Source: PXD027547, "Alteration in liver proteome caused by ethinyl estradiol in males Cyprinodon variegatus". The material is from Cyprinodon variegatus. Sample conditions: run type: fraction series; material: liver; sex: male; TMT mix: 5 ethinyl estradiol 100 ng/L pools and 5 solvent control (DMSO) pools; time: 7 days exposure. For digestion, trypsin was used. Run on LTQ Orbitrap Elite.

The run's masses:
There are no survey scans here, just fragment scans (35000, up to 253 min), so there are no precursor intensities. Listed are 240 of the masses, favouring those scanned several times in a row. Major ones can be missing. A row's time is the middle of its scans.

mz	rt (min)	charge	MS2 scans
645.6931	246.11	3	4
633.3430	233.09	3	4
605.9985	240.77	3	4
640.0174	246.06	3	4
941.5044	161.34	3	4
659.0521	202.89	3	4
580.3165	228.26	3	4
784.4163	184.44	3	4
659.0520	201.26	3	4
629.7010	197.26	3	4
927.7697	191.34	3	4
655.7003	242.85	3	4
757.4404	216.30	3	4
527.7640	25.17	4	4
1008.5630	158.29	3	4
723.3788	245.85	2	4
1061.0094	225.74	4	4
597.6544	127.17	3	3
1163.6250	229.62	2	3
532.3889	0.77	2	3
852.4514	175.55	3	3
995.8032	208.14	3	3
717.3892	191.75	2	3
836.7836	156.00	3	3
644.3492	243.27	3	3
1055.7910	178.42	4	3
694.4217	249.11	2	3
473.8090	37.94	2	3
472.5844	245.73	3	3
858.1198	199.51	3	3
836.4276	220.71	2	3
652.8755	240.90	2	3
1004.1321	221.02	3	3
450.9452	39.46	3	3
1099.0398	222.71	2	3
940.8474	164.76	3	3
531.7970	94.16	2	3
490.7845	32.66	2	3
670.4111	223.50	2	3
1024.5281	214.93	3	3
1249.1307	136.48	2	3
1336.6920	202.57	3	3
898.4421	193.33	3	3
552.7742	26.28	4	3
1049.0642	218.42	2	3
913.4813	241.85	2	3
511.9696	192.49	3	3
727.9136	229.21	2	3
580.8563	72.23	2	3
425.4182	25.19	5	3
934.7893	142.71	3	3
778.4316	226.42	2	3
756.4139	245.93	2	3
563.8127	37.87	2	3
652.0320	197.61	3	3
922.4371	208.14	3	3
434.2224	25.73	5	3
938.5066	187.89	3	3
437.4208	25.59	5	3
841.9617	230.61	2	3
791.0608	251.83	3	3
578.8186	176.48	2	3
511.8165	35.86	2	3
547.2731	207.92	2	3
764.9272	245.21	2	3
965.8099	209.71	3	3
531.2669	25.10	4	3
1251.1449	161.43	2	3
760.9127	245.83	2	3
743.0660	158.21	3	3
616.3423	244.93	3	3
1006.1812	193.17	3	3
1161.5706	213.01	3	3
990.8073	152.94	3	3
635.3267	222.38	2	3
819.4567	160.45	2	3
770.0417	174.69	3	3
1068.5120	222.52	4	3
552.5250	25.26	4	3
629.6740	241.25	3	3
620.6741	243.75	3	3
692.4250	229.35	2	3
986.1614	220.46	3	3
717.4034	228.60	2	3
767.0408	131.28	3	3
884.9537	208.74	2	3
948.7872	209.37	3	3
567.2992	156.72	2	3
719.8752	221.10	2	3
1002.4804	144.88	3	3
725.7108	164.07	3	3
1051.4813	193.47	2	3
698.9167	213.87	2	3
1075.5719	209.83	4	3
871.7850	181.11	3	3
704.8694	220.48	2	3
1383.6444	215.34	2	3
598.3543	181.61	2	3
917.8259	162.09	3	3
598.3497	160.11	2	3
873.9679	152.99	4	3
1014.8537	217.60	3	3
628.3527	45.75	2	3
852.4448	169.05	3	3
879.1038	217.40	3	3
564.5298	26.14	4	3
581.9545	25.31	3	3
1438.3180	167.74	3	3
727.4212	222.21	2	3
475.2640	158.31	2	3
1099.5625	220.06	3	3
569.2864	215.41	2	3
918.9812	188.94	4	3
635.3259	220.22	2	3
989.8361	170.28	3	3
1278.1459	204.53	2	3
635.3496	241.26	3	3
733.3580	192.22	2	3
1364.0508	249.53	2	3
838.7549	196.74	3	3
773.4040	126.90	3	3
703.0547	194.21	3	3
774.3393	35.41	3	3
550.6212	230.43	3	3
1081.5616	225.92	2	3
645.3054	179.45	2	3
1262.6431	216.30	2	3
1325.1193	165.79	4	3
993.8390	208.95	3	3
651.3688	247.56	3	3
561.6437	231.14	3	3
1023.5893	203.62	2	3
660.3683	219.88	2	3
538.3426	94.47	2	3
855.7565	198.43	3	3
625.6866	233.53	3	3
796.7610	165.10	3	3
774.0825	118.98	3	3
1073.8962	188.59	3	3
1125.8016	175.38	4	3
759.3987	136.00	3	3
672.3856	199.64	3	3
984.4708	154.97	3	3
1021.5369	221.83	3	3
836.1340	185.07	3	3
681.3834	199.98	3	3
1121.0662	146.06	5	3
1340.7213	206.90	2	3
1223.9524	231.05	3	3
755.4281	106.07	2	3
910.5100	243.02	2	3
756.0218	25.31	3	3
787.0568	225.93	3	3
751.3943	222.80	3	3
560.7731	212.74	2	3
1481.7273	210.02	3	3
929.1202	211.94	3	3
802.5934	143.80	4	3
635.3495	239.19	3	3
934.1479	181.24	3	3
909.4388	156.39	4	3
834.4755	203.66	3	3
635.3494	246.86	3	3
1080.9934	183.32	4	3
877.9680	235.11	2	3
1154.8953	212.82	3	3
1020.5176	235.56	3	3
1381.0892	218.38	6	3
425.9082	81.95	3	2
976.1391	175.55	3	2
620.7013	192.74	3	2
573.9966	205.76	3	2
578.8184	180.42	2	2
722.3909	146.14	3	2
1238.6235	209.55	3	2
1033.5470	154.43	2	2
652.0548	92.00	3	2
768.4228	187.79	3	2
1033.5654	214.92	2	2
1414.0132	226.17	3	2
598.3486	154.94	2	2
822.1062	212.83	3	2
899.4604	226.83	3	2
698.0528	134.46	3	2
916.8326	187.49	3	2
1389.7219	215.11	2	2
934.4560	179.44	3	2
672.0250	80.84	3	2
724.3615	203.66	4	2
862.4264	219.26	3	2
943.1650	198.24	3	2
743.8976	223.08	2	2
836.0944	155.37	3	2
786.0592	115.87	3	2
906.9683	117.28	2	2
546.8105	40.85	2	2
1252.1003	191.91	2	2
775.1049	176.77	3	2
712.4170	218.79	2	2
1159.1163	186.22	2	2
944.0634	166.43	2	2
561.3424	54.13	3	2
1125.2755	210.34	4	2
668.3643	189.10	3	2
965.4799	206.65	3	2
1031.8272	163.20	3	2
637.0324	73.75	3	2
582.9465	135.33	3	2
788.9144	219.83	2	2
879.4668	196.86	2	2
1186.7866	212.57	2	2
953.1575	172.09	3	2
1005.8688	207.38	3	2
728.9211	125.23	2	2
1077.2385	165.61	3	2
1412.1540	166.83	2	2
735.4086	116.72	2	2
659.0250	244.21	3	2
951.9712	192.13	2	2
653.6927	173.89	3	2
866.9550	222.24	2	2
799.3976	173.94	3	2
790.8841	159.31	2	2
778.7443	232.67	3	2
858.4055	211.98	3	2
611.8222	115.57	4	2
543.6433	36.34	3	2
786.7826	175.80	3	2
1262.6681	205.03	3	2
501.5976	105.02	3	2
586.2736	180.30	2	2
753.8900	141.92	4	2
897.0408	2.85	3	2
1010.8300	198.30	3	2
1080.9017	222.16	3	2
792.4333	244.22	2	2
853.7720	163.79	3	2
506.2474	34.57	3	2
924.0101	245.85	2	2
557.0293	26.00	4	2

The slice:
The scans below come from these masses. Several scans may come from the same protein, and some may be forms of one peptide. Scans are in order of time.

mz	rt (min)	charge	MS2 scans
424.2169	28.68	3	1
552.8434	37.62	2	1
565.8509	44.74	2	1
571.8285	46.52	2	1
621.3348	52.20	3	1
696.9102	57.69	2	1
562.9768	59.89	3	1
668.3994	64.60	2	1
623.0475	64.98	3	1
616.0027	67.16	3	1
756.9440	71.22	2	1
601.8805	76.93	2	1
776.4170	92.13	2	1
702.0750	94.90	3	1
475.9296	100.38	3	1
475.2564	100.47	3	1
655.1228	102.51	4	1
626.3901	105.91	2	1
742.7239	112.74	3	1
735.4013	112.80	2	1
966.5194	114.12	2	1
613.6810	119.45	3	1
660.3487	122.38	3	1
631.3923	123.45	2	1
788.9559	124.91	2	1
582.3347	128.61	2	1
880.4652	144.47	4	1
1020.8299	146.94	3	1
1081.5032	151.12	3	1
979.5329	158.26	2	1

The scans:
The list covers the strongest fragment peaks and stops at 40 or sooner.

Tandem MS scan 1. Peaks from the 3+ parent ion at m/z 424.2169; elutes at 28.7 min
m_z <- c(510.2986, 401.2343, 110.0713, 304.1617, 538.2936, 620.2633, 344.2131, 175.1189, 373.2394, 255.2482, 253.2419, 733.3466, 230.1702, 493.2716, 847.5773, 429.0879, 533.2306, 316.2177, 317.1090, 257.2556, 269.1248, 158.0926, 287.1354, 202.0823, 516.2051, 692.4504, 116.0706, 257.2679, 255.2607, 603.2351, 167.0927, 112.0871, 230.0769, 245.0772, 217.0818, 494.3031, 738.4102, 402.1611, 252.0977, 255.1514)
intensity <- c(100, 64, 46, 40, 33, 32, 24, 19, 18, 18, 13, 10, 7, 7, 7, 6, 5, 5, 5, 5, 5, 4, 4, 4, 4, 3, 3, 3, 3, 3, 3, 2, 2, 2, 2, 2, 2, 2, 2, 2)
Assignment: [TMT6plex]-NGHISNDER
Posterior probability: 99%
Protein: Complement C3-like (A0A3Q2EAS2)
Fragment ions:
y1 175.1189
y2 304.1617
y4 533.2306
y5 620.2633
y6 733.3466
b1 344.2131
b2 401.2343
b3 538.2936
b5 738.4102
y1-NH3 158.0926
y2-NH3 287.1354
y3-NH3 402.1611
y4-NH3 516.2051
y5-NH3 603.2351
a1 316.2177
a2 373.2394
a3 510.2986
int SN 202.0823
int DE-CO 217.0818
int ND 230.0769
int DE 245.0772
int SND 317.1090
imm(H) 110.0713
imm(R-NH3) 112.0871
cleaved tag 230.1702

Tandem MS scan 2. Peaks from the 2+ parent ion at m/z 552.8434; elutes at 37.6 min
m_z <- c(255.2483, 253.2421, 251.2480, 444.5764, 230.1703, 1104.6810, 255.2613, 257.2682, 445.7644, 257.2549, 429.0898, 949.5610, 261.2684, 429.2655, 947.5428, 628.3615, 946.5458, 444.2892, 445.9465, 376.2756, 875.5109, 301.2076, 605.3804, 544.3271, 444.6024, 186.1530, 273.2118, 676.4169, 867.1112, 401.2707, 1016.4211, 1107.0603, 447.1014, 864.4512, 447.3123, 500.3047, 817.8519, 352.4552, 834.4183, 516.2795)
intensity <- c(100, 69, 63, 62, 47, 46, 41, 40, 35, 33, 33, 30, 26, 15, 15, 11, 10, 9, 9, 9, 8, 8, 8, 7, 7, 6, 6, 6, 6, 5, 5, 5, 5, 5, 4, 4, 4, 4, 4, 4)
Assignment: [TMT6plex]-AQAASAK[TMT6plex]
Posterior probability: 50%
Runners-up: something else (50%)
Protein: MORN repeat-containing protein 4 (A0A3Q2G9X5), if the peptide is right
Fragment ions:
y1 376.2756
y2 447.3123
y4 605.3804
y5 676.4169
b1 301.2076
b2 429.2655
b3 500.3047
a1 273.2118
a2 401.2707
p-NH3²⁺ 544.3271
p 1104.6810
cleaved tag 230.1703

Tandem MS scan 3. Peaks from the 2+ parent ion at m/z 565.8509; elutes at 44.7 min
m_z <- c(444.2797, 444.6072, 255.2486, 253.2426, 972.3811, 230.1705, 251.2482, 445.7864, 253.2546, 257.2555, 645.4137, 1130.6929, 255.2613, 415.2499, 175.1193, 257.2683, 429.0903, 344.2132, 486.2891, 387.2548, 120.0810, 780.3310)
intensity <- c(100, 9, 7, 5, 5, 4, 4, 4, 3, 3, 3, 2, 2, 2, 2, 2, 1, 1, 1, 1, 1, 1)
Assignment: [TMT6plex]-NAAPATK[TMT6plex]
Posterior probability: 90%
Protein: Brain abundant, membrane attached signal protein 1 (A0A3Q2E2R3)
Fragment ions:
y4 645.4137
b1 344.2132
b2 415.2499
b3 486.2891
a2 387.2548
p 1130.6929
cleaved tag 230.1705

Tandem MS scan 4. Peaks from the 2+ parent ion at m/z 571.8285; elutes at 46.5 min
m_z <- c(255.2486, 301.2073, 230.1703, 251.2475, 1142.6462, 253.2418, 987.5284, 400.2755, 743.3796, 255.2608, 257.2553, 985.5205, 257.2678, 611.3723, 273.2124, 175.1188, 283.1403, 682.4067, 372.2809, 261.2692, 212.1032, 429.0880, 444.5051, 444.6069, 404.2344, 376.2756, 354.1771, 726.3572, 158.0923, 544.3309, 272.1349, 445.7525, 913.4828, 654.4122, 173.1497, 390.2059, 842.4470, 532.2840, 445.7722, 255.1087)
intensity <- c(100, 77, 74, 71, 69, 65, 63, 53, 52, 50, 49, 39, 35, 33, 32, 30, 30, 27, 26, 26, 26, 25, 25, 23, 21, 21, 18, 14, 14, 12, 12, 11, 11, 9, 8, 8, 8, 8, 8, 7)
Assignment: [TMT6plex]-AVPNAATNR
Posterior probability: 99%
Protein: Cytochrome c oxidase assembly homolog 15 (yeast) (A0A3Q2CB02)
Fragment ions:
y1 175.1188
y3 390.2059
y5 532.2840
y7 743.3796
y8 842.4470
b1 301.2073
b2 400.2755
b4 611.3723
b5 682.4067
y1-NH3 158.0923
y2-NH3 272.1349
y7-NH3 726.3572
a1 273.2124
a2 372.2809
a5 654.4122
p 1142.6462
int PNA 283.1403
int PNAA 354.1771
cleaved tag 230.1703

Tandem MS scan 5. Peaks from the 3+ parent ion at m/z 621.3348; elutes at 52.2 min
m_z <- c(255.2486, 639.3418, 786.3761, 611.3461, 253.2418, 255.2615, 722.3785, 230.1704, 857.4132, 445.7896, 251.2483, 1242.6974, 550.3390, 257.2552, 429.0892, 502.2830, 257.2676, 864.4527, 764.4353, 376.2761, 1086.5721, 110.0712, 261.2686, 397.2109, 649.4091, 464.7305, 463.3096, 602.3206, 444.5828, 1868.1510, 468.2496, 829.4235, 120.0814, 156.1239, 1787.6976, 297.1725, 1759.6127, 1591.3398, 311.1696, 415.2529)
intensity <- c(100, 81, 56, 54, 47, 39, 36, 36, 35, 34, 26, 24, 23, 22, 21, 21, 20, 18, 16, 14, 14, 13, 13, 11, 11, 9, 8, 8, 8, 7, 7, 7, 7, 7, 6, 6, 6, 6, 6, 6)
Assignment: [TMT6plex]-GQSHM[Oxidation]AAAVDVSSK[TMT6plex]
Posterior probability: 99%
Protein: (3R)-3-hydroxyacyl-CoA dehydrogenase (A0A3Q2DX94)
Fragment ions:
y1 376.2761
y2 463.3096
y3 550.3390
y4 649.4091
y5 764.4353
b2 415.2529
b3 502.2830
b4 639.3418
b5 786.3761
b6 857.4132
b7²⁺ 464.7305
b4-H2O²⁺ 311.1696
b5-CH4SO 722.3785
b7-CH4SO 864.4527
a4 611.3461
a6 829.4235
imm(H) 110.0712
cleaved tag 230.1704

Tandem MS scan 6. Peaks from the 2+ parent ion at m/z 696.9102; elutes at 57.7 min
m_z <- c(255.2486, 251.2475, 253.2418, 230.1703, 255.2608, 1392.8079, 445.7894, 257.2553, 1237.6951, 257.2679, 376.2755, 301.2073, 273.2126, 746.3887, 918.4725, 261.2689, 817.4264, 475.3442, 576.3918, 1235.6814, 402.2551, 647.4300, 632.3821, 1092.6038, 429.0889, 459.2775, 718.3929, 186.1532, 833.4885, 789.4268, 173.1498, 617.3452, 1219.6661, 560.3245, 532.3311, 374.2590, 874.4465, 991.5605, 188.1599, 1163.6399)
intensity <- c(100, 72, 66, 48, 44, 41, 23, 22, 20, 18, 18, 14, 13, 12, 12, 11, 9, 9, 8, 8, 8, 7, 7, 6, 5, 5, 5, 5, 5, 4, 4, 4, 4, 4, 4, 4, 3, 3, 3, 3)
Assignment: [TMT6plex]-ATGTGEATVK[TMT6plex]
Posterior probability: 99%
Protein: Complement C3-like (A0A3Q2EAS2)
Fragment ions:
y1 376.2755
y2 475.3442
y3 576.3918
y4 647.4300
y6 833.4885
y8 991.5605
y9 1092.6038
b1 301.2073
b2 402.2551
b3 459.2775
b4 560.3245
b5 617.3452
b6 746.3887
b7 817.4264
b8 918.4725
a1 273.2126
a2 374.2590
a4 532.3311
a6 718.3929
a7 789.4268
p 1392.8079
cleaved tag 230.1703

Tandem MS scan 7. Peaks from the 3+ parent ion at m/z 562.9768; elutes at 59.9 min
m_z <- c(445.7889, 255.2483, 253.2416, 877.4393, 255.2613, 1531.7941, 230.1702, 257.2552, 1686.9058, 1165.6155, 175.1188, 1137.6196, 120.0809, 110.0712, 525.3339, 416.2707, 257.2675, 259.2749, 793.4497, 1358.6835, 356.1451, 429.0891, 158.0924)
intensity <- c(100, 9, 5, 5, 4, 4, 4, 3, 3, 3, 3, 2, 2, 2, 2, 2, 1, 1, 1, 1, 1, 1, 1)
Assignment: [TMT6plex]-VSHTRPEEISFR
Posterior probability: 90%
Protein: Complement C3-like (A0A3Q2EAS2)
Fragment ions:
y1 175.1188
y7 877.4393
y11 1358.6835
b2 416.2707
b8 1165.6155
y1-NH3 158.0924
b5-NH3 793.4497
a3 525.3339
a8 1137.6196
p 1686.9058
imm(H) 110.0712
imm(F) 120.0809
cleaved tag 230.1702

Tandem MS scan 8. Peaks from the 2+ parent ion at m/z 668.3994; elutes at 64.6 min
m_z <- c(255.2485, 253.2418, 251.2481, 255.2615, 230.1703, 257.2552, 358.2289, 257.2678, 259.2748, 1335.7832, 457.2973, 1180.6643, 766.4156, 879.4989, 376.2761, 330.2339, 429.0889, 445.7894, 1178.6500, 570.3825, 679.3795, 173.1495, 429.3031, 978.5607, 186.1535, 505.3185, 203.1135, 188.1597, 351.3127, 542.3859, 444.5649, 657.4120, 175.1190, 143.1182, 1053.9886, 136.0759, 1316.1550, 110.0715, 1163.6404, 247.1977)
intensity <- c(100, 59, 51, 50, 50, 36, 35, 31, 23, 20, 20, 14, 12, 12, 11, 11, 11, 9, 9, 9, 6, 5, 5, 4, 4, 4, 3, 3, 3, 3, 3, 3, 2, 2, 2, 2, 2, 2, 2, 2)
Assignment: [TMT6plex]-QVISSSEK[TMT6plex]
Posterior probability: 99%
Protein: Ribosome biogenesis protein BOP1 (BOP1, A0A3Q2DK23)
Fragment ions:
y1 376.2761
y2 505.3185
y4 679.3795
y5 766.4156
y6 879.4989
y7 978.5607
b1 358.2289
b2 457.2973
b3 570.3825
b4 657.4120
a1 330.2339
a2 429.3031
a3 542.3859
p 1335.7832
cleaved tag 230.1703

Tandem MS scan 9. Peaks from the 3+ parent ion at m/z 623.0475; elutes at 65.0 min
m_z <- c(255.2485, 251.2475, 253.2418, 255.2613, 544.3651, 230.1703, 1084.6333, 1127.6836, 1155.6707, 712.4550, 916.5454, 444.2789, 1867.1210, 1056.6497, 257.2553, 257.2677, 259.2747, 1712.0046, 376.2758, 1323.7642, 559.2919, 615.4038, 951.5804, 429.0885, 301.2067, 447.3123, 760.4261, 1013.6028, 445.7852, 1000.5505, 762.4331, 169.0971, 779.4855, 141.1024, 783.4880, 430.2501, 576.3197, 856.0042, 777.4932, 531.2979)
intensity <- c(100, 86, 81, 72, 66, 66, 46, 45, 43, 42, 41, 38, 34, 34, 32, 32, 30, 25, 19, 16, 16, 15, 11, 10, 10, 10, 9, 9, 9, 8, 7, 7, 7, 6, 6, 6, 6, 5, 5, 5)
Assignment: [TMT6plex]-AEEK[TMT6plex]PAAPAPAK[TMT6plex]
Posterior probability: 99%
Protein: Brain abundant, membrane attached signal protein 1 (A0A3Q2E2R3)
Fragment ions:
y1 376.2758
y2 447.3123
y3 544.3651
y4 615.4038
y5 712.4550
y6 783.4880
y8 951.5804
b1 301.2067
b2 430.2501
b3 559.2919
b4 916.5454
b5 1013.6028
b6 1084.6333
b7 1155.6707
b9 1323.7642
a3 531.2979
a6 1056.6497
a7 1127.6836
p 1867.1210
cleaved tag 230.1703

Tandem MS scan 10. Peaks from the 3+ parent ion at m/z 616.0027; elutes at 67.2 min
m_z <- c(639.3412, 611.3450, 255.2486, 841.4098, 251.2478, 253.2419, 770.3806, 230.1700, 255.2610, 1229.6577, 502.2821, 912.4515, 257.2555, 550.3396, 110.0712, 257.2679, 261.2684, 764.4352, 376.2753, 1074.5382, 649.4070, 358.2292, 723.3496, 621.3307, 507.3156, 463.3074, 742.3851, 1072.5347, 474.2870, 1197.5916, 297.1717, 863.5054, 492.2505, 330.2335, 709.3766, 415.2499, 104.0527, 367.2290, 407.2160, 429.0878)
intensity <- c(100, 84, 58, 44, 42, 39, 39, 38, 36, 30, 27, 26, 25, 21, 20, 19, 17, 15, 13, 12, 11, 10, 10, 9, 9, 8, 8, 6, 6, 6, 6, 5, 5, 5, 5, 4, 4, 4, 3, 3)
Compared with scan 5, this peptide measures about 16.00 Da lighter. Recurring here: that scan's b2, b3, b4, y1, y2, y3, y4 and y5. Shifted by that mass: scan 5's b5 to 770.3806.
Assignment: [TMT6plex]-GQSHMAAAVDVSSK[TMT6plex]
Posterior probability: 99%
Protein: (3R)-3-hydroxyacyl-CoA dehydrogenase (A0A3Q2DX94)
Fragment ions:
y1 376.2753
y2 463.3074
y3 550.3396
y4 649.4070
y5 764.4352
y6 863.5054
b2 415.2499
b3 502.2821
b4 639.3412
b5 770.3806
b7 912.4515
b8²⁺ 492.2505
b10 1197.5916
b4-H2O 621.3307
a3 474.2870
a4 611.3450
a5 742.3851
imm(M) 104.0527
imm(H) 110.0712
cleaved tag 230.1700

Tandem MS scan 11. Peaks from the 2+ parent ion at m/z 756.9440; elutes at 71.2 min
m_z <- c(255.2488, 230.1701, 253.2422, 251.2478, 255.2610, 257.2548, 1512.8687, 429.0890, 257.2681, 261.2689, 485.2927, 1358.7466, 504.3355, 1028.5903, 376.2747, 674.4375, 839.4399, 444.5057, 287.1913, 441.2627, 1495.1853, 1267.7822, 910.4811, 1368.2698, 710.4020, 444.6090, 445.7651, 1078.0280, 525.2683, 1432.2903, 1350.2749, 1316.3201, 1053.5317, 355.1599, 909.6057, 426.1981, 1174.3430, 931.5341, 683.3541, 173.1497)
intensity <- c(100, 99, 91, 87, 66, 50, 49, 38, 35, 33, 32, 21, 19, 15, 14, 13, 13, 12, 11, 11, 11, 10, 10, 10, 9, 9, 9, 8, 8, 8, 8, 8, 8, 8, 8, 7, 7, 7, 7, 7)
Assignment: [TMT6plex]-GPTPQEAVQK[TMT6plex]
Posterior probability: 90%
Protein: Charged multivesicular body protein 4b-like (A0A3Q2G813)
Fragment ions:
y1 376.2747
y2 504.3355
y4 674.4375
y6 931.5341
y7 1028.5903
b1 287.1913
b3 485.2927
b5 710.4020
b6 839.4399
b7 910.4811
p 1512.8687
cleaved tag 230.1701

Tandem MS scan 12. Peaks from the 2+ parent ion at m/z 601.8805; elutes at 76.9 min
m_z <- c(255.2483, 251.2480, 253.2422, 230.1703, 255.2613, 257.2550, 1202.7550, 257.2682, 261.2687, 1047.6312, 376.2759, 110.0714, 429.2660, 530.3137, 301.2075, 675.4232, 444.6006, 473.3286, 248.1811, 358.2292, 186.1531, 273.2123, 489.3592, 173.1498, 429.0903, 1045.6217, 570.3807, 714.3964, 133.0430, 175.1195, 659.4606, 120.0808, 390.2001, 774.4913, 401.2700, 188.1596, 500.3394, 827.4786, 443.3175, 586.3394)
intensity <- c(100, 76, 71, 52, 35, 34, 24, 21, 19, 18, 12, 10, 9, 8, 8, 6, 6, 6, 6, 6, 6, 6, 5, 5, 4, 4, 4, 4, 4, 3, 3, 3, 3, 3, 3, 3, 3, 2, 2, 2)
Assignment: [TMT6plex]-AQVGELK[TMT6plex]
Posterior probability: 70%
Runners-up: something else (30%)
Protein: Dual specificity mitogen-activated protein kinase kinase 2 (A0A3Q2D8C9), if the peptide is right
Fragment ions:
y1 376.2759
y2 489.3592
y4 675.4232
y5 774.4913
b1 301.2075
b2 429.2660
b5 714.3964
b6 827.4786
a1 273.2123
a2 401.2700
a3 500.3394
p 1202.7550
cleaved tag 230.1703

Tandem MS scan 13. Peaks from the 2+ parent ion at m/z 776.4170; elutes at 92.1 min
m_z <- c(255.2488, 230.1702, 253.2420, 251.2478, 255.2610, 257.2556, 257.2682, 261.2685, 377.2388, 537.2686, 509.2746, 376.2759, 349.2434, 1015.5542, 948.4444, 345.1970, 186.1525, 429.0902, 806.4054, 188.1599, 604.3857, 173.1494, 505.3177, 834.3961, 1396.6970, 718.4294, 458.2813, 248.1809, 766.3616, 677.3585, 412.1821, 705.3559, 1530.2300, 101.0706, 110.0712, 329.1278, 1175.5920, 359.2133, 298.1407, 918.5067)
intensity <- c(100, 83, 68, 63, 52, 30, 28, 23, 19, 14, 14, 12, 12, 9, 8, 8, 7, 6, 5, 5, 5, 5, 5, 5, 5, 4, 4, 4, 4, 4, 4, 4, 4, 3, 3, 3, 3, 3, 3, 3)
Assignment: [TMT6plex]-FC[Carbamidomethyl]PAENVEK[TMT6plex]
Posterior probability: 99%
Protein: Mitochondrial-processing peptidase subunit alpha (A0A3Q2DGG2)
Fragment ions:
y1 376.2759
y2 505.3177
y3 604.3857
y4 718.4294
y6 918.5067
y7 1015.5542
y8 1175.5920
b1 377.2388
b2 537.2686
b4 705.3559
b5 834.3961
b6 948.4444
a1 349.2434
a2 509.2746
a4 677.3585
a5 806.4054
cleaved tag 230.1702

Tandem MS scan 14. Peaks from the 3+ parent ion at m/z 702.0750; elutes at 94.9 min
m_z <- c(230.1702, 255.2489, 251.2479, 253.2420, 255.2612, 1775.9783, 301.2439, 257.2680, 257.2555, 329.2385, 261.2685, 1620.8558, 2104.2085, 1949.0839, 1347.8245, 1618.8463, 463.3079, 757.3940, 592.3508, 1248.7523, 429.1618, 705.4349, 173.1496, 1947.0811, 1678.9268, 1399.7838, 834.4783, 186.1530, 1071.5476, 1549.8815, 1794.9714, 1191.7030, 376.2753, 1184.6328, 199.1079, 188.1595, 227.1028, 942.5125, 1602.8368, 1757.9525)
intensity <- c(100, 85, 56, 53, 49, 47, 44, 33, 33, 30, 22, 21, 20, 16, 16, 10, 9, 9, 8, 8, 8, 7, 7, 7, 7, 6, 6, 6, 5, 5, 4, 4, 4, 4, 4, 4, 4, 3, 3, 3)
Assignment: [TMT6plex]-VPESDVGK[TMT6plex]EIESK[TMT6plex]
Posterior probability: 99%
Protein: Eukaryotic translation initiation factor 5A (A0A3Q2D3X4)
Fragment ions:
y1 376.2753
y2 463.3079
y3 592.3508
y4 705.4349
y5 834.4783
y7 1248.7523
y8 1347.8245
y10 1549.8815
y11 1678.9268
y12 1775.9783
b1 329.2385
b5 757.3940
b9 1399.7838
a1 301.2439
p 2104.2085
int PESD 429.1618
cleaved tag 230.1702

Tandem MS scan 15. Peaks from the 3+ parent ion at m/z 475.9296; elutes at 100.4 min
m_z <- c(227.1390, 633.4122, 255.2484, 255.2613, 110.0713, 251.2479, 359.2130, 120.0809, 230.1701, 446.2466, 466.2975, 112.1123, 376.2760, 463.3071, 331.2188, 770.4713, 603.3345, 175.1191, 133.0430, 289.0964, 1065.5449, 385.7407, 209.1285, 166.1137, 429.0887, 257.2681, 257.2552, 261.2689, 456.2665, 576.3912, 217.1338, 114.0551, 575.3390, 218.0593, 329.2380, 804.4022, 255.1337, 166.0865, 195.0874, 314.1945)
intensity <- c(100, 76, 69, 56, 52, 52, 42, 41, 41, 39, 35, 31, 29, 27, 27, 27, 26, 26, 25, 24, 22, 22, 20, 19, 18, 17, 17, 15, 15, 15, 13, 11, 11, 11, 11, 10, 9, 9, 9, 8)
Assignment: [TMT6plex]-EPFFLDDRR via the M+2 peak
Posterior probability: 90%
Protein: Acid ceramidase (A0A3Q2FQP6)
Fragment ions:
y1 175.1191
y2 331.2188
y2²⁺ 166.1137
y3 446.2466
y8 1065.5449
b1 359.2130
b2 456.2665
b3 603.3345
y2-NH3 314.1945
y6-NH3 804.4022
a3 575.3390
imm(F) 120.0809
cleaved tag 230.1701

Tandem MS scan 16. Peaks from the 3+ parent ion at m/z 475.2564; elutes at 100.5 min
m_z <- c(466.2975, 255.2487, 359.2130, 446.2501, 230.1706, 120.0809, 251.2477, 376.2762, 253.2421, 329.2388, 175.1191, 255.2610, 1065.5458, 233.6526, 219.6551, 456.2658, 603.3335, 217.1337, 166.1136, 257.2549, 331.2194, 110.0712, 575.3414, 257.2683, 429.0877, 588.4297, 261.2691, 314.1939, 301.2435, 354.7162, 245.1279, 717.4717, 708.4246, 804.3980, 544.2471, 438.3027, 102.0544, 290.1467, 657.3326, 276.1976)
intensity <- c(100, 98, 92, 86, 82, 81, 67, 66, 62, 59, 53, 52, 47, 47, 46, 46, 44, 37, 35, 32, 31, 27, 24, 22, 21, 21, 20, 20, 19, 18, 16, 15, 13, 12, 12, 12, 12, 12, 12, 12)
Assignment: [TMT6plex]-EPFFLDDRR
Posterior probability: 99%
Protein: Acid ceramidase (A0A3Q2FQP6)
Fragment ions:
y1 175.1191
y2 331.2194
y2²⁺ 166.1136
y3 446.2501
y8 1065.5458
b1 359.2130
b2 456.2658
b3 603.3335
y2-NH3 314.1939
y4-NH3 544.2471
y5-NH3 657.3326
y6-NH3 804.3980
a3 575.3414
imm(E) 102.0544
imm(F) 120.0809
cleaved tag 230.1706

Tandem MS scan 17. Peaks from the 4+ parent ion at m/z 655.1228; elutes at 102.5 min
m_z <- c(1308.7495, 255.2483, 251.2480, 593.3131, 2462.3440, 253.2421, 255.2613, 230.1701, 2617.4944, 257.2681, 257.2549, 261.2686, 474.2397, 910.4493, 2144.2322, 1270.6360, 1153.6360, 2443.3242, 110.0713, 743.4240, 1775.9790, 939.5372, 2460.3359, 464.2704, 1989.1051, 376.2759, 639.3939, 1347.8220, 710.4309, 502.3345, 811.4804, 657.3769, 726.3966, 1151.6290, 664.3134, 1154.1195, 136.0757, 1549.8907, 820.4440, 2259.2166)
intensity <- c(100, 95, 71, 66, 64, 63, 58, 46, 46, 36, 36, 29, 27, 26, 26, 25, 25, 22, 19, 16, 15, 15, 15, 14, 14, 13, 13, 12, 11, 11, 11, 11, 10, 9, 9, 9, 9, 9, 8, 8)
Compared with scan 14, the neutral mass is about 513.26 Da heavier. The peaks in common include that scan's y1, y8, y10 and y12. Moved by the same mass: that scan's b5 to 1270.6360 (b9 here).
Assignment: [TMT6plex]-EDLRVPESDVGK[TMT6plex]EIESK[TMT6plex]
Posterior probability: 99%
Protein: Eukaryotic translation initiation factor 5A (A0A3Q2D3X4)
Fragment ions:
y1 376.2759
y8 1347.8220
y10 1549.8907
y12 1775.9790
y15 2144.2322
b2 474.2397
b4 743.4240
b6 939.5372
b9 1270.6360
b4-NH3 726.3966
cleaved tag 230.1701
Further peaks fit a co-eluting peptide: [TMT6plex]-YAEPYGIQTAHTLIR (3+, m/z 654.69): b2 464.2704, y4 502.3345, b3 593.3131, y5 639.3939, y6 710.4309, y7 811.4804, b6 910.4493

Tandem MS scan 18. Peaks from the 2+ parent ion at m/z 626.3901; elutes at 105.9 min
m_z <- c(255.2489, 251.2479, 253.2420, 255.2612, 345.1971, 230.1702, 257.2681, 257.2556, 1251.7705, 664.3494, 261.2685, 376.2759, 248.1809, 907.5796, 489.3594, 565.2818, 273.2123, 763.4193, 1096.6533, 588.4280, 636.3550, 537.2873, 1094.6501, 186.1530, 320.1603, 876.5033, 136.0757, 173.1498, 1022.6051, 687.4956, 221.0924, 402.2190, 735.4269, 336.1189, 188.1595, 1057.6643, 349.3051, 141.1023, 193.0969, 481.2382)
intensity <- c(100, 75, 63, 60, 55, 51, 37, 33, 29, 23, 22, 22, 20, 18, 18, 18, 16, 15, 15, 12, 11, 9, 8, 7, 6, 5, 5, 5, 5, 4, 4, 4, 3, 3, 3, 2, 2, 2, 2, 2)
Assignment: [TMT6plex]-N[Deamidated]GYVVLK[TMT6plex]
Posterior probability: 99%
Protein: Eukaryotic translation initiation factor 5A (A0A3Q2D3X4)
Fragment ions:
y1 376.2759
y2 489.3594
y3 588.4280
y4 687.4956
y6 907.5796
b1 345.1971
b2 402.2190
b3 565.2818
b4 664.3494
b5 763.4193
b6 876.5033
a3 537.2873
a4 636.3550
a5 735.4269
p 1251.7705
int GYV 320.1603
imm(Y) 136.0757
cleaved tag 230.1702

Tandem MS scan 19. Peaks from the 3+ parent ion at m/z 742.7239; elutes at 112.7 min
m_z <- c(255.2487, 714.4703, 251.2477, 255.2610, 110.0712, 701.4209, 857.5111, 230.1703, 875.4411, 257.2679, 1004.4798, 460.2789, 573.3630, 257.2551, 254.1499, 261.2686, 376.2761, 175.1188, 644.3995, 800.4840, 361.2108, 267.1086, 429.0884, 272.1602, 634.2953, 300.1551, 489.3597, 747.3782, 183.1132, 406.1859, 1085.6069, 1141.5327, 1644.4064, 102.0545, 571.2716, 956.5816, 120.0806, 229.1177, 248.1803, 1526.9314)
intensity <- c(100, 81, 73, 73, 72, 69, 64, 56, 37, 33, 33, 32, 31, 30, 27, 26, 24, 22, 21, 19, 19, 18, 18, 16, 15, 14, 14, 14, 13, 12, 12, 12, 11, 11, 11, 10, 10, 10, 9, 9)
Assignment: [TMT6plex]-MVLAGVGVEHEQLVEC[Carbamidomethyl]AR
Posterior probability: 99%
Protein: Mitochondrial-processing peptidase subunit alpha (A0A3Q2DGG2)
Fragment ions:
y1 175.1188
y3 406.1859
y5 634.2953
y6 747.3782
y7 875.4411
y8 1004.4798
y9 1141.5327
y9²⁺ 571.2716
b1 361.2108
b2 460.2789
b3 573.3630
b4 644.3995
b5 701.4209
b6 800.4840
b7 857.5111
b8 956.5816
int VE 229.1177
int EH 267.1086
imm(E) 102.0545
imm(H) 110.0712
cleaved tag 230.1703

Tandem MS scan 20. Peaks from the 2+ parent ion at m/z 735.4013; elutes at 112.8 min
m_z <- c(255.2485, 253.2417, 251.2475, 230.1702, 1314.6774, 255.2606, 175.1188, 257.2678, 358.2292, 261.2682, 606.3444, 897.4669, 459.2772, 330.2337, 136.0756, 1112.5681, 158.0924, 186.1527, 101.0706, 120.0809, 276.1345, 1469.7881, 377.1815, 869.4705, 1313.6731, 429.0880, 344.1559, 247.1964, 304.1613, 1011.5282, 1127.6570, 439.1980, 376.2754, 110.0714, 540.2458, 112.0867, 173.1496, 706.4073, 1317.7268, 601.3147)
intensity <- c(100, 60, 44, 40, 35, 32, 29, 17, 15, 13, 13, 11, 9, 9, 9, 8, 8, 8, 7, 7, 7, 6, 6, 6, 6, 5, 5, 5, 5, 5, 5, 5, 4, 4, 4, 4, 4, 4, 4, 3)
Assignment: [TMT6plex]-QTFQYVLGER
Posterior probability: 99%
Protein: Complement C3-like (A0A3Q2EAS2)
Fragment ions:
y1 175.1188
y2 304.1613
y8 1011.5282
y9 1112.5681
b1 358.2292
b2 459.2772
b3 606.3444
b5 897.4669
y1-NH3 158.0924
y3-NH3 344.1559
a1 330.2337
a5 869.4705
p 1469.7881
int TFQ 377.1815
int FQY 439.1980
int TFQY 540.2458
imm(Q) 101.0706
imm(R-NH3) 112.0867
imm(F) 120.0809
imm(Y) 136.0756
cleaved tag 230.1702

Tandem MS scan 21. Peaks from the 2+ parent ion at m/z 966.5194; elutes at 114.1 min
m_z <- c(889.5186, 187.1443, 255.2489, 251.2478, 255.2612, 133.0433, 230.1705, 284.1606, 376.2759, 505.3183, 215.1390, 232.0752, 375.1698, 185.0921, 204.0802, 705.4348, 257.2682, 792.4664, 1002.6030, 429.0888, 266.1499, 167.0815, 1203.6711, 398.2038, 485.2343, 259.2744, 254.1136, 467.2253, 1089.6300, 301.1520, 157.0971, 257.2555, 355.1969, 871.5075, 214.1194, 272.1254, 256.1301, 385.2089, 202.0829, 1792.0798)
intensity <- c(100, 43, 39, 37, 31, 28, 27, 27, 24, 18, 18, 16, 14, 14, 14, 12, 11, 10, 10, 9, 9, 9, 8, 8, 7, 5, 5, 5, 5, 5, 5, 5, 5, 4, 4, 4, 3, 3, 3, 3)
Assignment: TIC[Carbamidomethyl]APSVNSLPSSIEK[TMT6plex]
Posterior probability: 99%
Protein: Complement C3-like (A0A3Q2EAS2)
Fragment ions:
y1 376.2759
y2 505.3183
y4 705.4348
y5 792.4664
y6 889.5186
y7 1002.6030
y8 1089.6300
y9 1203.6711
b2 215.1390
b3 375.1698
y6-H2O 871.5075
a2 187.1443
int PS-CO 157.0971
int PS-H2O 167.0815
int PS 185.0921
int NS 202.0829
int C[Carbamidomethyl]A-CO 204.0802
int VN 214.1194
int C[Carbamidomethyl]A 232.0752
int PSS-H2O 254.1136
int APS 256.1301
int PSV-H2O 266.1499
int PSS 272.1254
int PSV 284.1606
int SVN 301.1520
int APSV 355.1969
int SLPS 385.2089
int PSVN 398.2038
int PSVNS 485.2343
imm(C(cam)) 133.0433
cleaved tag 230.1705

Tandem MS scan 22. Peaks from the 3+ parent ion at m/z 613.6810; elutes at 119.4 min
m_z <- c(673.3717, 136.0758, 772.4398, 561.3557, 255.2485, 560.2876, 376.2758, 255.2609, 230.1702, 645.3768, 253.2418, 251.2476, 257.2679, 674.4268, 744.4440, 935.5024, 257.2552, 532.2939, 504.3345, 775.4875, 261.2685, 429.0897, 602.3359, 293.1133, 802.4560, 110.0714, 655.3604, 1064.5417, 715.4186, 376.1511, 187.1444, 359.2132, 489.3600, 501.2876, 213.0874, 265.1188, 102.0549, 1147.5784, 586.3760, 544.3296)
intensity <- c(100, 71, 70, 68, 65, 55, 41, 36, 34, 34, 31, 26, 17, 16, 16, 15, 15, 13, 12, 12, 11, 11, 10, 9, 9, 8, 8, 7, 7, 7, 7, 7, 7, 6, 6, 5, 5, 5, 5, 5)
Assignment: [TMT6plex]-EGGSLVYETLGQK[TMT6plex]
Posterior probability: 99%
Protein: Solute carrier family 38 member 4 (A0A3Q2E8X7)
Fragment ions:
y1 376.2758
y2 504.3345
y3 561.3557
y5 775.4875
b1 359.2132
b4 560.2876
b5 673.3717
b6 772.4398
b7 935.5024
b8 1064.5417
y3-NH3 544.3296
b5-H2O 655.3604
b9-H2O 1147.5784
a4 532.2939
a5 645.3768
a6 744.4440
int YE-CO 265.1188
int YE 293.1133
imm(E) 102.0549
imm(Y) 136.0758
cleaved tag 230.1702

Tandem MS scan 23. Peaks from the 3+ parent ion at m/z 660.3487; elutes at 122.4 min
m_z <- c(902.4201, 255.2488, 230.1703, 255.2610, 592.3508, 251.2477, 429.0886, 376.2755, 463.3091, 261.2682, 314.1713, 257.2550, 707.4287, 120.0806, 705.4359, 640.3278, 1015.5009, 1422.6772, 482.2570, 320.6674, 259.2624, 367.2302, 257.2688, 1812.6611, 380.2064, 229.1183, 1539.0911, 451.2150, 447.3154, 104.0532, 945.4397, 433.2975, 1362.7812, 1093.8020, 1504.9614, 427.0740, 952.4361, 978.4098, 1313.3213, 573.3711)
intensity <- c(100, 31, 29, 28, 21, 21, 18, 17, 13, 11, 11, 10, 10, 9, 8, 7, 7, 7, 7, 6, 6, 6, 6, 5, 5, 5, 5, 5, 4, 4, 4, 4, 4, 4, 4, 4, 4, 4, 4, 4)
Assignment: [TMT6plex]-HDGTFDLMQLESK[TMT6plex]
Posterior probability: 99%
Protein: Threonine aldolase 1 (A0A3Q2DHE5)
Fragment ions:
y1 376.2755
y2 463.3091
y3 592.3508
y4 705.4359
b1 367.2302
b2 482.2570
b4 640.3278
b4²⁺ 320.6674
b6 902.4201
b7 1015.5009
int DL 229.1183
imm(M) 104.0532
imm(F) 120.0806
cleaved tag 230.1703

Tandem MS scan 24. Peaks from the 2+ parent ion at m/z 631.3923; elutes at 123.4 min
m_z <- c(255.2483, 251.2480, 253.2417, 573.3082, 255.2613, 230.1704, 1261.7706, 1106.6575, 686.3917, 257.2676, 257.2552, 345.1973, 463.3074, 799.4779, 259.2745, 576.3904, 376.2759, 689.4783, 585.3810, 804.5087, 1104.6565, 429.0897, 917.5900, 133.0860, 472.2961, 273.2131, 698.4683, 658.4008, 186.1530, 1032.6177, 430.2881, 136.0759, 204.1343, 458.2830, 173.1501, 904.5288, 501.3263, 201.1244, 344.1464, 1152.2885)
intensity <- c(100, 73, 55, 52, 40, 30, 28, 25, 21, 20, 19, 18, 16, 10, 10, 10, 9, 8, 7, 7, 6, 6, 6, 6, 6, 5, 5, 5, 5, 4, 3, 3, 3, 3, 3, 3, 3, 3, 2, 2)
Assignment: [TMT6plex]-DLDLLSK[TMT6plex]
Posterior probability: 98%
Protein: Complement C3-like (A0A3Q2EAS2)
Fragment ions:
y1 376.2759
y2 463.3074
y3 576.3904
y4 689.4783
y5 804.5087
y6 917.5900
b1 345.1973
b2 458.2830
b3 573.3082
b4 686.3917
b5 799.4779
a2 430.2881
a4 658.4008
p 1261.7706
cleaved tag 230.1704

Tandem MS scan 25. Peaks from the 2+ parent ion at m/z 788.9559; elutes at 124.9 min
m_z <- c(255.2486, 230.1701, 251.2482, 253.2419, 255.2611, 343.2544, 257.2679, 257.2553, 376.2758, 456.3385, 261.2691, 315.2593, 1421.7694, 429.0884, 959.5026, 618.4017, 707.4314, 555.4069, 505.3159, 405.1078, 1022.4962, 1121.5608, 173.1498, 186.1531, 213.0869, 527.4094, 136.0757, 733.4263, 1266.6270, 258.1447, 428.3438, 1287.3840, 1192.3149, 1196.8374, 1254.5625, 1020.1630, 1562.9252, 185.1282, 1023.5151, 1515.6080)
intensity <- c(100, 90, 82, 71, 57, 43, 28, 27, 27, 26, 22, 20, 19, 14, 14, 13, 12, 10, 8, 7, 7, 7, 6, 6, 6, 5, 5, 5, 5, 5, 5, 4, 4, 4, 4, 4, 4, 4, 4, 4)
Assignment: [TMT6plex]-LLVC[Carbamidomethyl]EDLEK[TMT6plex]
Posterior probability: 99%
Protein: Protein phosphatase 1B (A0A3Q2DV21)
Fragment ions:
y1 376.2758
y2 505.3159
y3 618.4017
y4 733.4263
y6 1022.4962
y7 1121.5608
b1 343.2544
b2 456.3385
b3 555.4069
b6 959.5026
a1 315.2593
a2 428.3438
a3 527.4094
int C[Carbamidomethyl]ED 405.1078
cleaved tag 230.1701

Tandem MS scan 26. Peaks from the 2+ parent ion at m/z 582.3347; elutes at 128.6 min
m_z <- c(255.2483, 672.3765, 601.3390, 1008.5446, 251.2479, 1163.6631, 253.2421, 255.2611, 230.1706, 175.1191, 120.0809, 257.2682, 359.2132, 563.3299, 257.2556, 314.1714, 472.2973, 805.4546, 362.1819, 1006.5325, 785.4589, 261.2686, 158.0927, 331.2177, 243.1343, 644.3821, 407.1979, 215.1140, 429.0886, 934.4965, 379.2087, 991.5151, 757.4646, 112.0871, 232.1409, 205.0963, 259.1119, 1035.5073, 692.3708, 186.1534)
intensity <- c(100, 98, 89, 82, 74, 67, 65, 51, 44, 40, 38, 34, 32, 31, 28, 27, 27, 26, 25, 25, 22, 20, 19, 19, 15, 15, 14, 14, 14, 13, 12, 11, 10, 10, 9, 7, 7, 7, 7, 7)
Assignment: [TMT6plex]-ELEAIFGR
Posterior probability: 99%
Protein: Dual specificity mitogen-activated protein kinase kinase 2 (A0A3Q2D8C9)
Fragment ions:
y1 175.1191
y2 232.1409
y3 379.2087
y5 563.3299
y6 692.3708
y7 805.4546
b1 359.2132
b2 472.2973
b3 601.3390
b4 672.3765
b5 785.4589
y1-NH3 158.0927
y2-NH3 215.1140
y3-NH3 362.1819
a1 331.2177
a4 644.3821
a5 757.4646
p 1163.6631
int FG 205.0963
int LE 243.1343
int LEA 314.1714
imm(R-NH3) 112.0871
imm(F) 120.0809
cleaved tag 230.1706

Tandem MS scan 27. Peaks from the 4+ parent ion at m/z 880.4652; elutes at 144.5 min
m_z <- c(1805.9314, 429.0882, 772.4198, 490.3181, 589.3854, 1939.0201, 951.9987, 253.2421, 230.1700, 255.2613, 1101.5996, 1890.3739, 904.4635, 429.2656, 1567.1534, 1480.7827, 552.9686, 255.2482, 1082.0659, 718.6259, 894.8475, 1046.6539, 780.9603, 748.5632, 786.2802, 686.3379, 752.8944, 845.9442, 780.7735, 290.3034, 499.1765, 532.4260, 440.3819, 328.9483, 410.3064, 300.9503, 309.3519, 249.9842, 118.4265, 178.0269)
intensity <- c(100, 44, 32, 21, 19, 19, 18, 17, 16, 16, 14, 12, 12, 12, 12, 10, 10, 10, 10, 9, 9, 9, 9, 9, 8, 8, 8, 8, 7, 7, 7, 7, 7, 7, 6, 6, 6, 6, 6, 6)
Assignment: [TMT6plex]-AQVGELK[TMT6plex]DEDFDPIC[Carbamidomethyl]ELGAGNGGVVNK[TMT6plex]
Posterior probability: 90%
Protein: Dual specificity mitogen-activated protein kinase kinase 2 (A0A3Q2D8C9)
Fragment ions:
y2 490.3181
y3 589.3854
b2 429.2656
b10²⁺ 772.4198
b12 1805.9314
b13²⁺ 951.9987
cleaved tag 230.1700

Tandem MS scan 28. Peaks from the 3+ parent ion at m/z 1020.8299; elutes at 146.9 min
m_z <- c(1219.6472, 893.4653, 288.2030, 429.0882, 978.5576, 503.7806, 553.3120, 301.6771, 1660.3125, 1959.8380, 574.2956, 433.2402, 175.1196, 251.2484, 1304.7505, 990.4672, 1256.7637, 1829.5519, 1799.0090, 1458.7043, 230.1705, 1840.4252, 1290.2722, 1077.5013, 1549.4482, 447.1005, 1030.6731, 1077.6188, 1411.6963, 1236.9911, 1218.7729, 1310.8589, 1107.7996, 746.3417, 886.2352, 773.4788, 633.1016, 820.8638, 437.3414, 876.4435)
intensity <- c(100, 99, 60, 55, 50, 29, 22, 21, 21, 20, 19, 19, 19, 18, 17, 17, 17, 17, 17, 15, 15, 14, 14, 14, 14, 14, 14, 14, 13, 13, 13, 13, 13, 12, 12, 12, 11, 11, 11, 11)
Assignment: [TMT6plex]-RTDYQLVNINENYMSLMGDNGDIR
Posterior probability: 90%
Protein: Eukaryotic translation initiation factor 5A (A0A3Q2D3X4)
Fragment ions:
y1 175.1196
y2 288.2030
y5 574.2956
y7 746.3417
y9 990.4672
y10 1077.5013
b3²⁺ 301.6771
b5 893.4653
b6²⁺ 503.7806
b7²⁺ 553.3120
b8 1219.6472
b5-NH3 876.4435
cleaved tag 230.1705

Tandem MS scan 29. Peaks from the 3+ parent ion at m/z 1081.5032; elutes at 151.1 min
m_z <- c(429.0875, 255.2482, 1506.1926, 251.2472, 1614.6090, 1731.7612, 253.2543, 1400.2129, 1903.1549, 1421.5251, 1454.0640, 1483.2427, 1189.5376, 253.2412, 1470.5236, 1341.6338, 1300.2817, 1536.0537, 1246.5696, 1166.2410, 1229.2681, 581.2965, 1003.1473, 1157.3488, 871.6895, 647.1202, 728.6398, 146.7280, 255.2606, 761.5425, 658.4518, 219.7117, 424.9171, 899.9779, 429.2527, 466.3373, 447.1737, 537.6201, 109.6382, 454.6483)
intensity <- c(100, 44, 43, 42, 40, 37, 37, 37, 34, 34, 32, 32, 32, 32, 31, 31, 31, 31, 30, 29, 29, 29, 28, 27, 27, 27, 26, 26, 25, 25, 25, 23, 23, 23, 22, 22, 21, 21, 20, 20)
Assignment: none found

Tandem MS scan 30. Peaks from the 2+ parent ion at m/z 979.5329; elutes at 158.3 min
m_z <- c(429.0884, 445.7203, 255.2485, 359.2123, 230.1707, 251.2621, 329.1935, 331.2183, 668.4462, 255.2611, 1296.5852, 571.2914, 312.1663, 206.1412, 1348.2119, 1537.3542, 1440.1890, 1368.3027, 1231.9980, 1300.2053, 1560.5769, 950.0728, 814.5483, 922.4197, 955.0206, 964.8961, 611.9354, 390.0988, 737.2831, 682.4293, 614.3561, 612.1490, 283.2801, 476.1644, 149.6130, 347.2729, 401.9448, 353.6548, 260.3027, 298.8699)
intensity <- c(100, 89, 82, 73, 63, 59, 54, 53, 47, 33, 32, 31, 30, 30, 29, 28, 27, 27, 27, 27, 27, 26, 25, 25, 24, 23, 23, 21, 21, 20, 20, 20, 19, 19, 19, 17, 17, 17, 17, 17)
Assignment: [TMT6plex]-EPDYNLNVDILLPGR via the M+1 peak
Posterior probability: 60%
Runners-up: something else (40%)
Protein: Complement C3-like (A0A3Q2EAS2), if the peptide is right
Fragment ions:
y3 329.1935
y6 668.4462
b1 359.2123
b3 571.2914
y3-NH3 312.1663
a1 331.2183
cleaved tag 230.1707

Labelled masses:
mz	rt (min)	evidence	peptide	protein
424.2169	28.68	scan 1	[TMT6plex]-NGHISNDER	Complement C3-like (A0A3Q2EAS2)
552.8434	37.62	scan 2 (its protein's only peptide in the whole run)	[TMT6plex]-AQAASAK[TMT6plex] (only a guess)	MORN repeat-containing protein 4 (A0A3Q2G9X5), if the peptide is right (rests on one peptide)
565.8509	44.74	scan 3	[TMT6plex]-NAAPATK[TMT6plex]	Brain abundant, membrane attached signal protein 1 (A0A3Q2E2R3)
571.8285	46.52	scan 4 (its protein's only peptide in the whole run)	[TMT6plex]-AVPNAATNR	Cytochrome c oxidase assembly homolog 15 (yeast) (A0A3Q2CB02) (rests on one peptide)
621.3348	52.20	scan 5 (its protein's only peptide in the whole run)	[TMT6plex]-GQSHM[Oxidation]AAAVDVSSK[TMT6plex]	(3R)-3-hydroxyacyl-CoA dehydrogenase (A0A3Q2DX94) (rests on one peptide)
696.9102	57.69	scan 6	[TMT6plex]-ATGTGEATVK[TMT6plex]	Complement C3-like (A0A3Q2EAS2)
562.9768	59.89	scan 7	[TMT6plex]-VSHTRPEEISFR	Complement C3-like (A0A3Q2EAS2)
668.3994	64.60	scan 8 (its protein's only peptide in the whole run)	[TMT6plex]-QVISSSEK[TMT6plex]	BOP1 (rests on one peptide)
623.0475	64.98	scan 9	[TMT6plex]-AEEK[TMT6plex]PAAPAPAK[TMT6plex]	Brain abundant, membrane attached signal protein 1 (A0A3Q2E2R3)
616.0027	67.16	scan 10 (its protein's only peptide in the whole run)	[TMT6plex]-GQSHMAAAVDVSSK[TMT6plex]	(3R)-3-hydroxyacyl-CoA dehydrogenase (A0A3Q2DX94) (rests on one peptide)
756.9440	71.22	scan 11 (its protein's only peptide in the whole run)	[TMT6plex]-GPTPQEAVQK[TMT6plex]	Charged multivesicular body protein 4b-like (A0A3Q2G813) (rests on one peptide)
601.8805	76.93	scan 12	[TMT6plex]-AQVGELK[TMT6plex] (uncertain)	Dual specificity mitogen-activated protein kinase kinase 2 (A0A3Q2D8C9), if the peptide is right
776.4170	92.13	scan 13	[TMT6plex]-FC[Carbamidomethyl]PAENVEK[TMT6plex]	Mitochondrial-processing peptidase subunit alpha (A0A3Q2DGG2)
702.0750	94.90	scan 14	[TMT6plex]-VPESDVGK[TMT6plex]EIESK[TMT6plex]	Eukaryotic translation initiation factor 5A (A0A3Q2D3X4)
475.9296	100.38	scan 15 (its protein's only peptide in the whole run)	[TMT6plex]-EPFFLDDRR via the M+2 peak	Acid ceramidase (A0A3Q2FQP6) (rests on one peptide)
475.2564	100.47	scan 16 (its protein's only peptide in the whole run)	[TMT6plex]-EPFFLDDRR	Acid ceramidase (A0A3Q2FQP6) (rests on one peptide)
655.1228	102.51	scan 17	[TMT6plex]-EDLRVPESDVGK[TMT6plex]EIESK[TMT6plex]	Eukaryotic translation initiation factor 5A (A0A3Q2D3X4)
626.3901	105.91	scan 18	[TMT6plex]-N[Deamidated]GYVVLK[TMT6plex]	Eukaryotic translation initiation factor 5A (A0A3Q2D3X4)
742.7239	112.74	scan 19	[TMT6plex]-MVLAGVGVEHEQLVEC[Carbamidomethyl]AR	Mitochondrial-processing peptidase subunit alpha (A0A3Q2DGG2)
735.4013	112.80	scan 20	[TMT6plex]-QTFQYVLGER	Complement C3-like (A0A3Q2EAS2)
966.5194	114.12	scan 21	TIC[Carbamidomethyl]APSVNSLPSSIEK[TMT6plex]	Complement C3-like (A0A3Q2EAS2)
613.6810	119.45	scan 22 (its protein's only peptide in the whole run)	[TMT6plex]-EGGSLVYETLGQK[TMT6plex]	Solute carrier family 38 member 4 (A0A3Q2E8X7) (rests on one peptide)
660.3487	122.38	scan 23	[TMT6plex]-HDGTFDLMQLESK[TMT6plex]	Threonine aldolase 1 (A0A3Q2DHE5)
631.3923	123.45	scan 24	[TMT6plex]-DLDLLSK[TMT6plex]	Complement C3-like (A0A3Q2EAS2)
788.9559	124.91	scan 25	[TMT6plex]-LLVC[Carbamidomethyl]EDLEK[TMT6plex]	Protein phosphatase 1B (A0A3Q2DV21)
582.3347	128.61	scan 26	[TMT6plex]-ELEAIFGR	Dual specificity mitogen-activated protein kinase kinase 2 (A0A3Q2D8C9)
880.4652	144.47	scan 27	[TMT6plex]-AQVGELK[TMT6plex]DEDFDPIC[Carbamidomethyl]ELGAGNGGVVNK[TMT6plex]	Dual specificity mitogen-activated protein kinase kinase 2 (A0A3Q2D8C9)
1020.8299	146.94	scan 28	[TMT6plex]-RTDYQLVNINENYMSLMGDNGDIR	Eukaryotic translation initiation factor 5A (A0A3Q2D3X4)
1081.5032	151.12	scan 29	unknown	-
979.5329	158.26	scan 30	[TMT6plex]-EPDYNLNVDILLPGR via the M+1 peak (uncertain)	Complement C3-like (A0A3Q2EAS2), if the peptide is right

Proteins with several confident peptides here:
- Scans 1, 6, 7, 20, 21 and 24: 6 peptides of Complement C3-like (A0A3Q2EAS2). These scans cover residues 1146-1161, 1322-1331, 1402-1408, 1436-1447, 1507-1515 and 1606-1615 of its 1653 residues. Scan 30 may belong here too.
- Scans 3 and 9: 2 peptides of Brain abundant, membrane attached signal protein 1 (A0A3Q2E2R3). These scans cover residues 76-82 and 106-117 of its 215 residues.
- Scans 13 and 19: 2 peptides of Mitochondrial-processing peptidase subunit alpha (A0A3Q2DGG2). These scans cover residues 197-205 and 224-241 of its 497 residues.
- Scans 14, 17, 18 and 28: 4 peptides of Eukaryotic translation initiation factor 5A (A0A3Q2D3X4). These scans cover residues 29-35 and 87-127 of its 156 residues.
- Scans 26 and 27: 2 peptides of Dual specificity mitogen-activated protein kinase kinase 2 (A0A3Q2D8C9). These scans cover residues 61-87 and 273-280 of its 399 residues. Scan 12 may belong here too.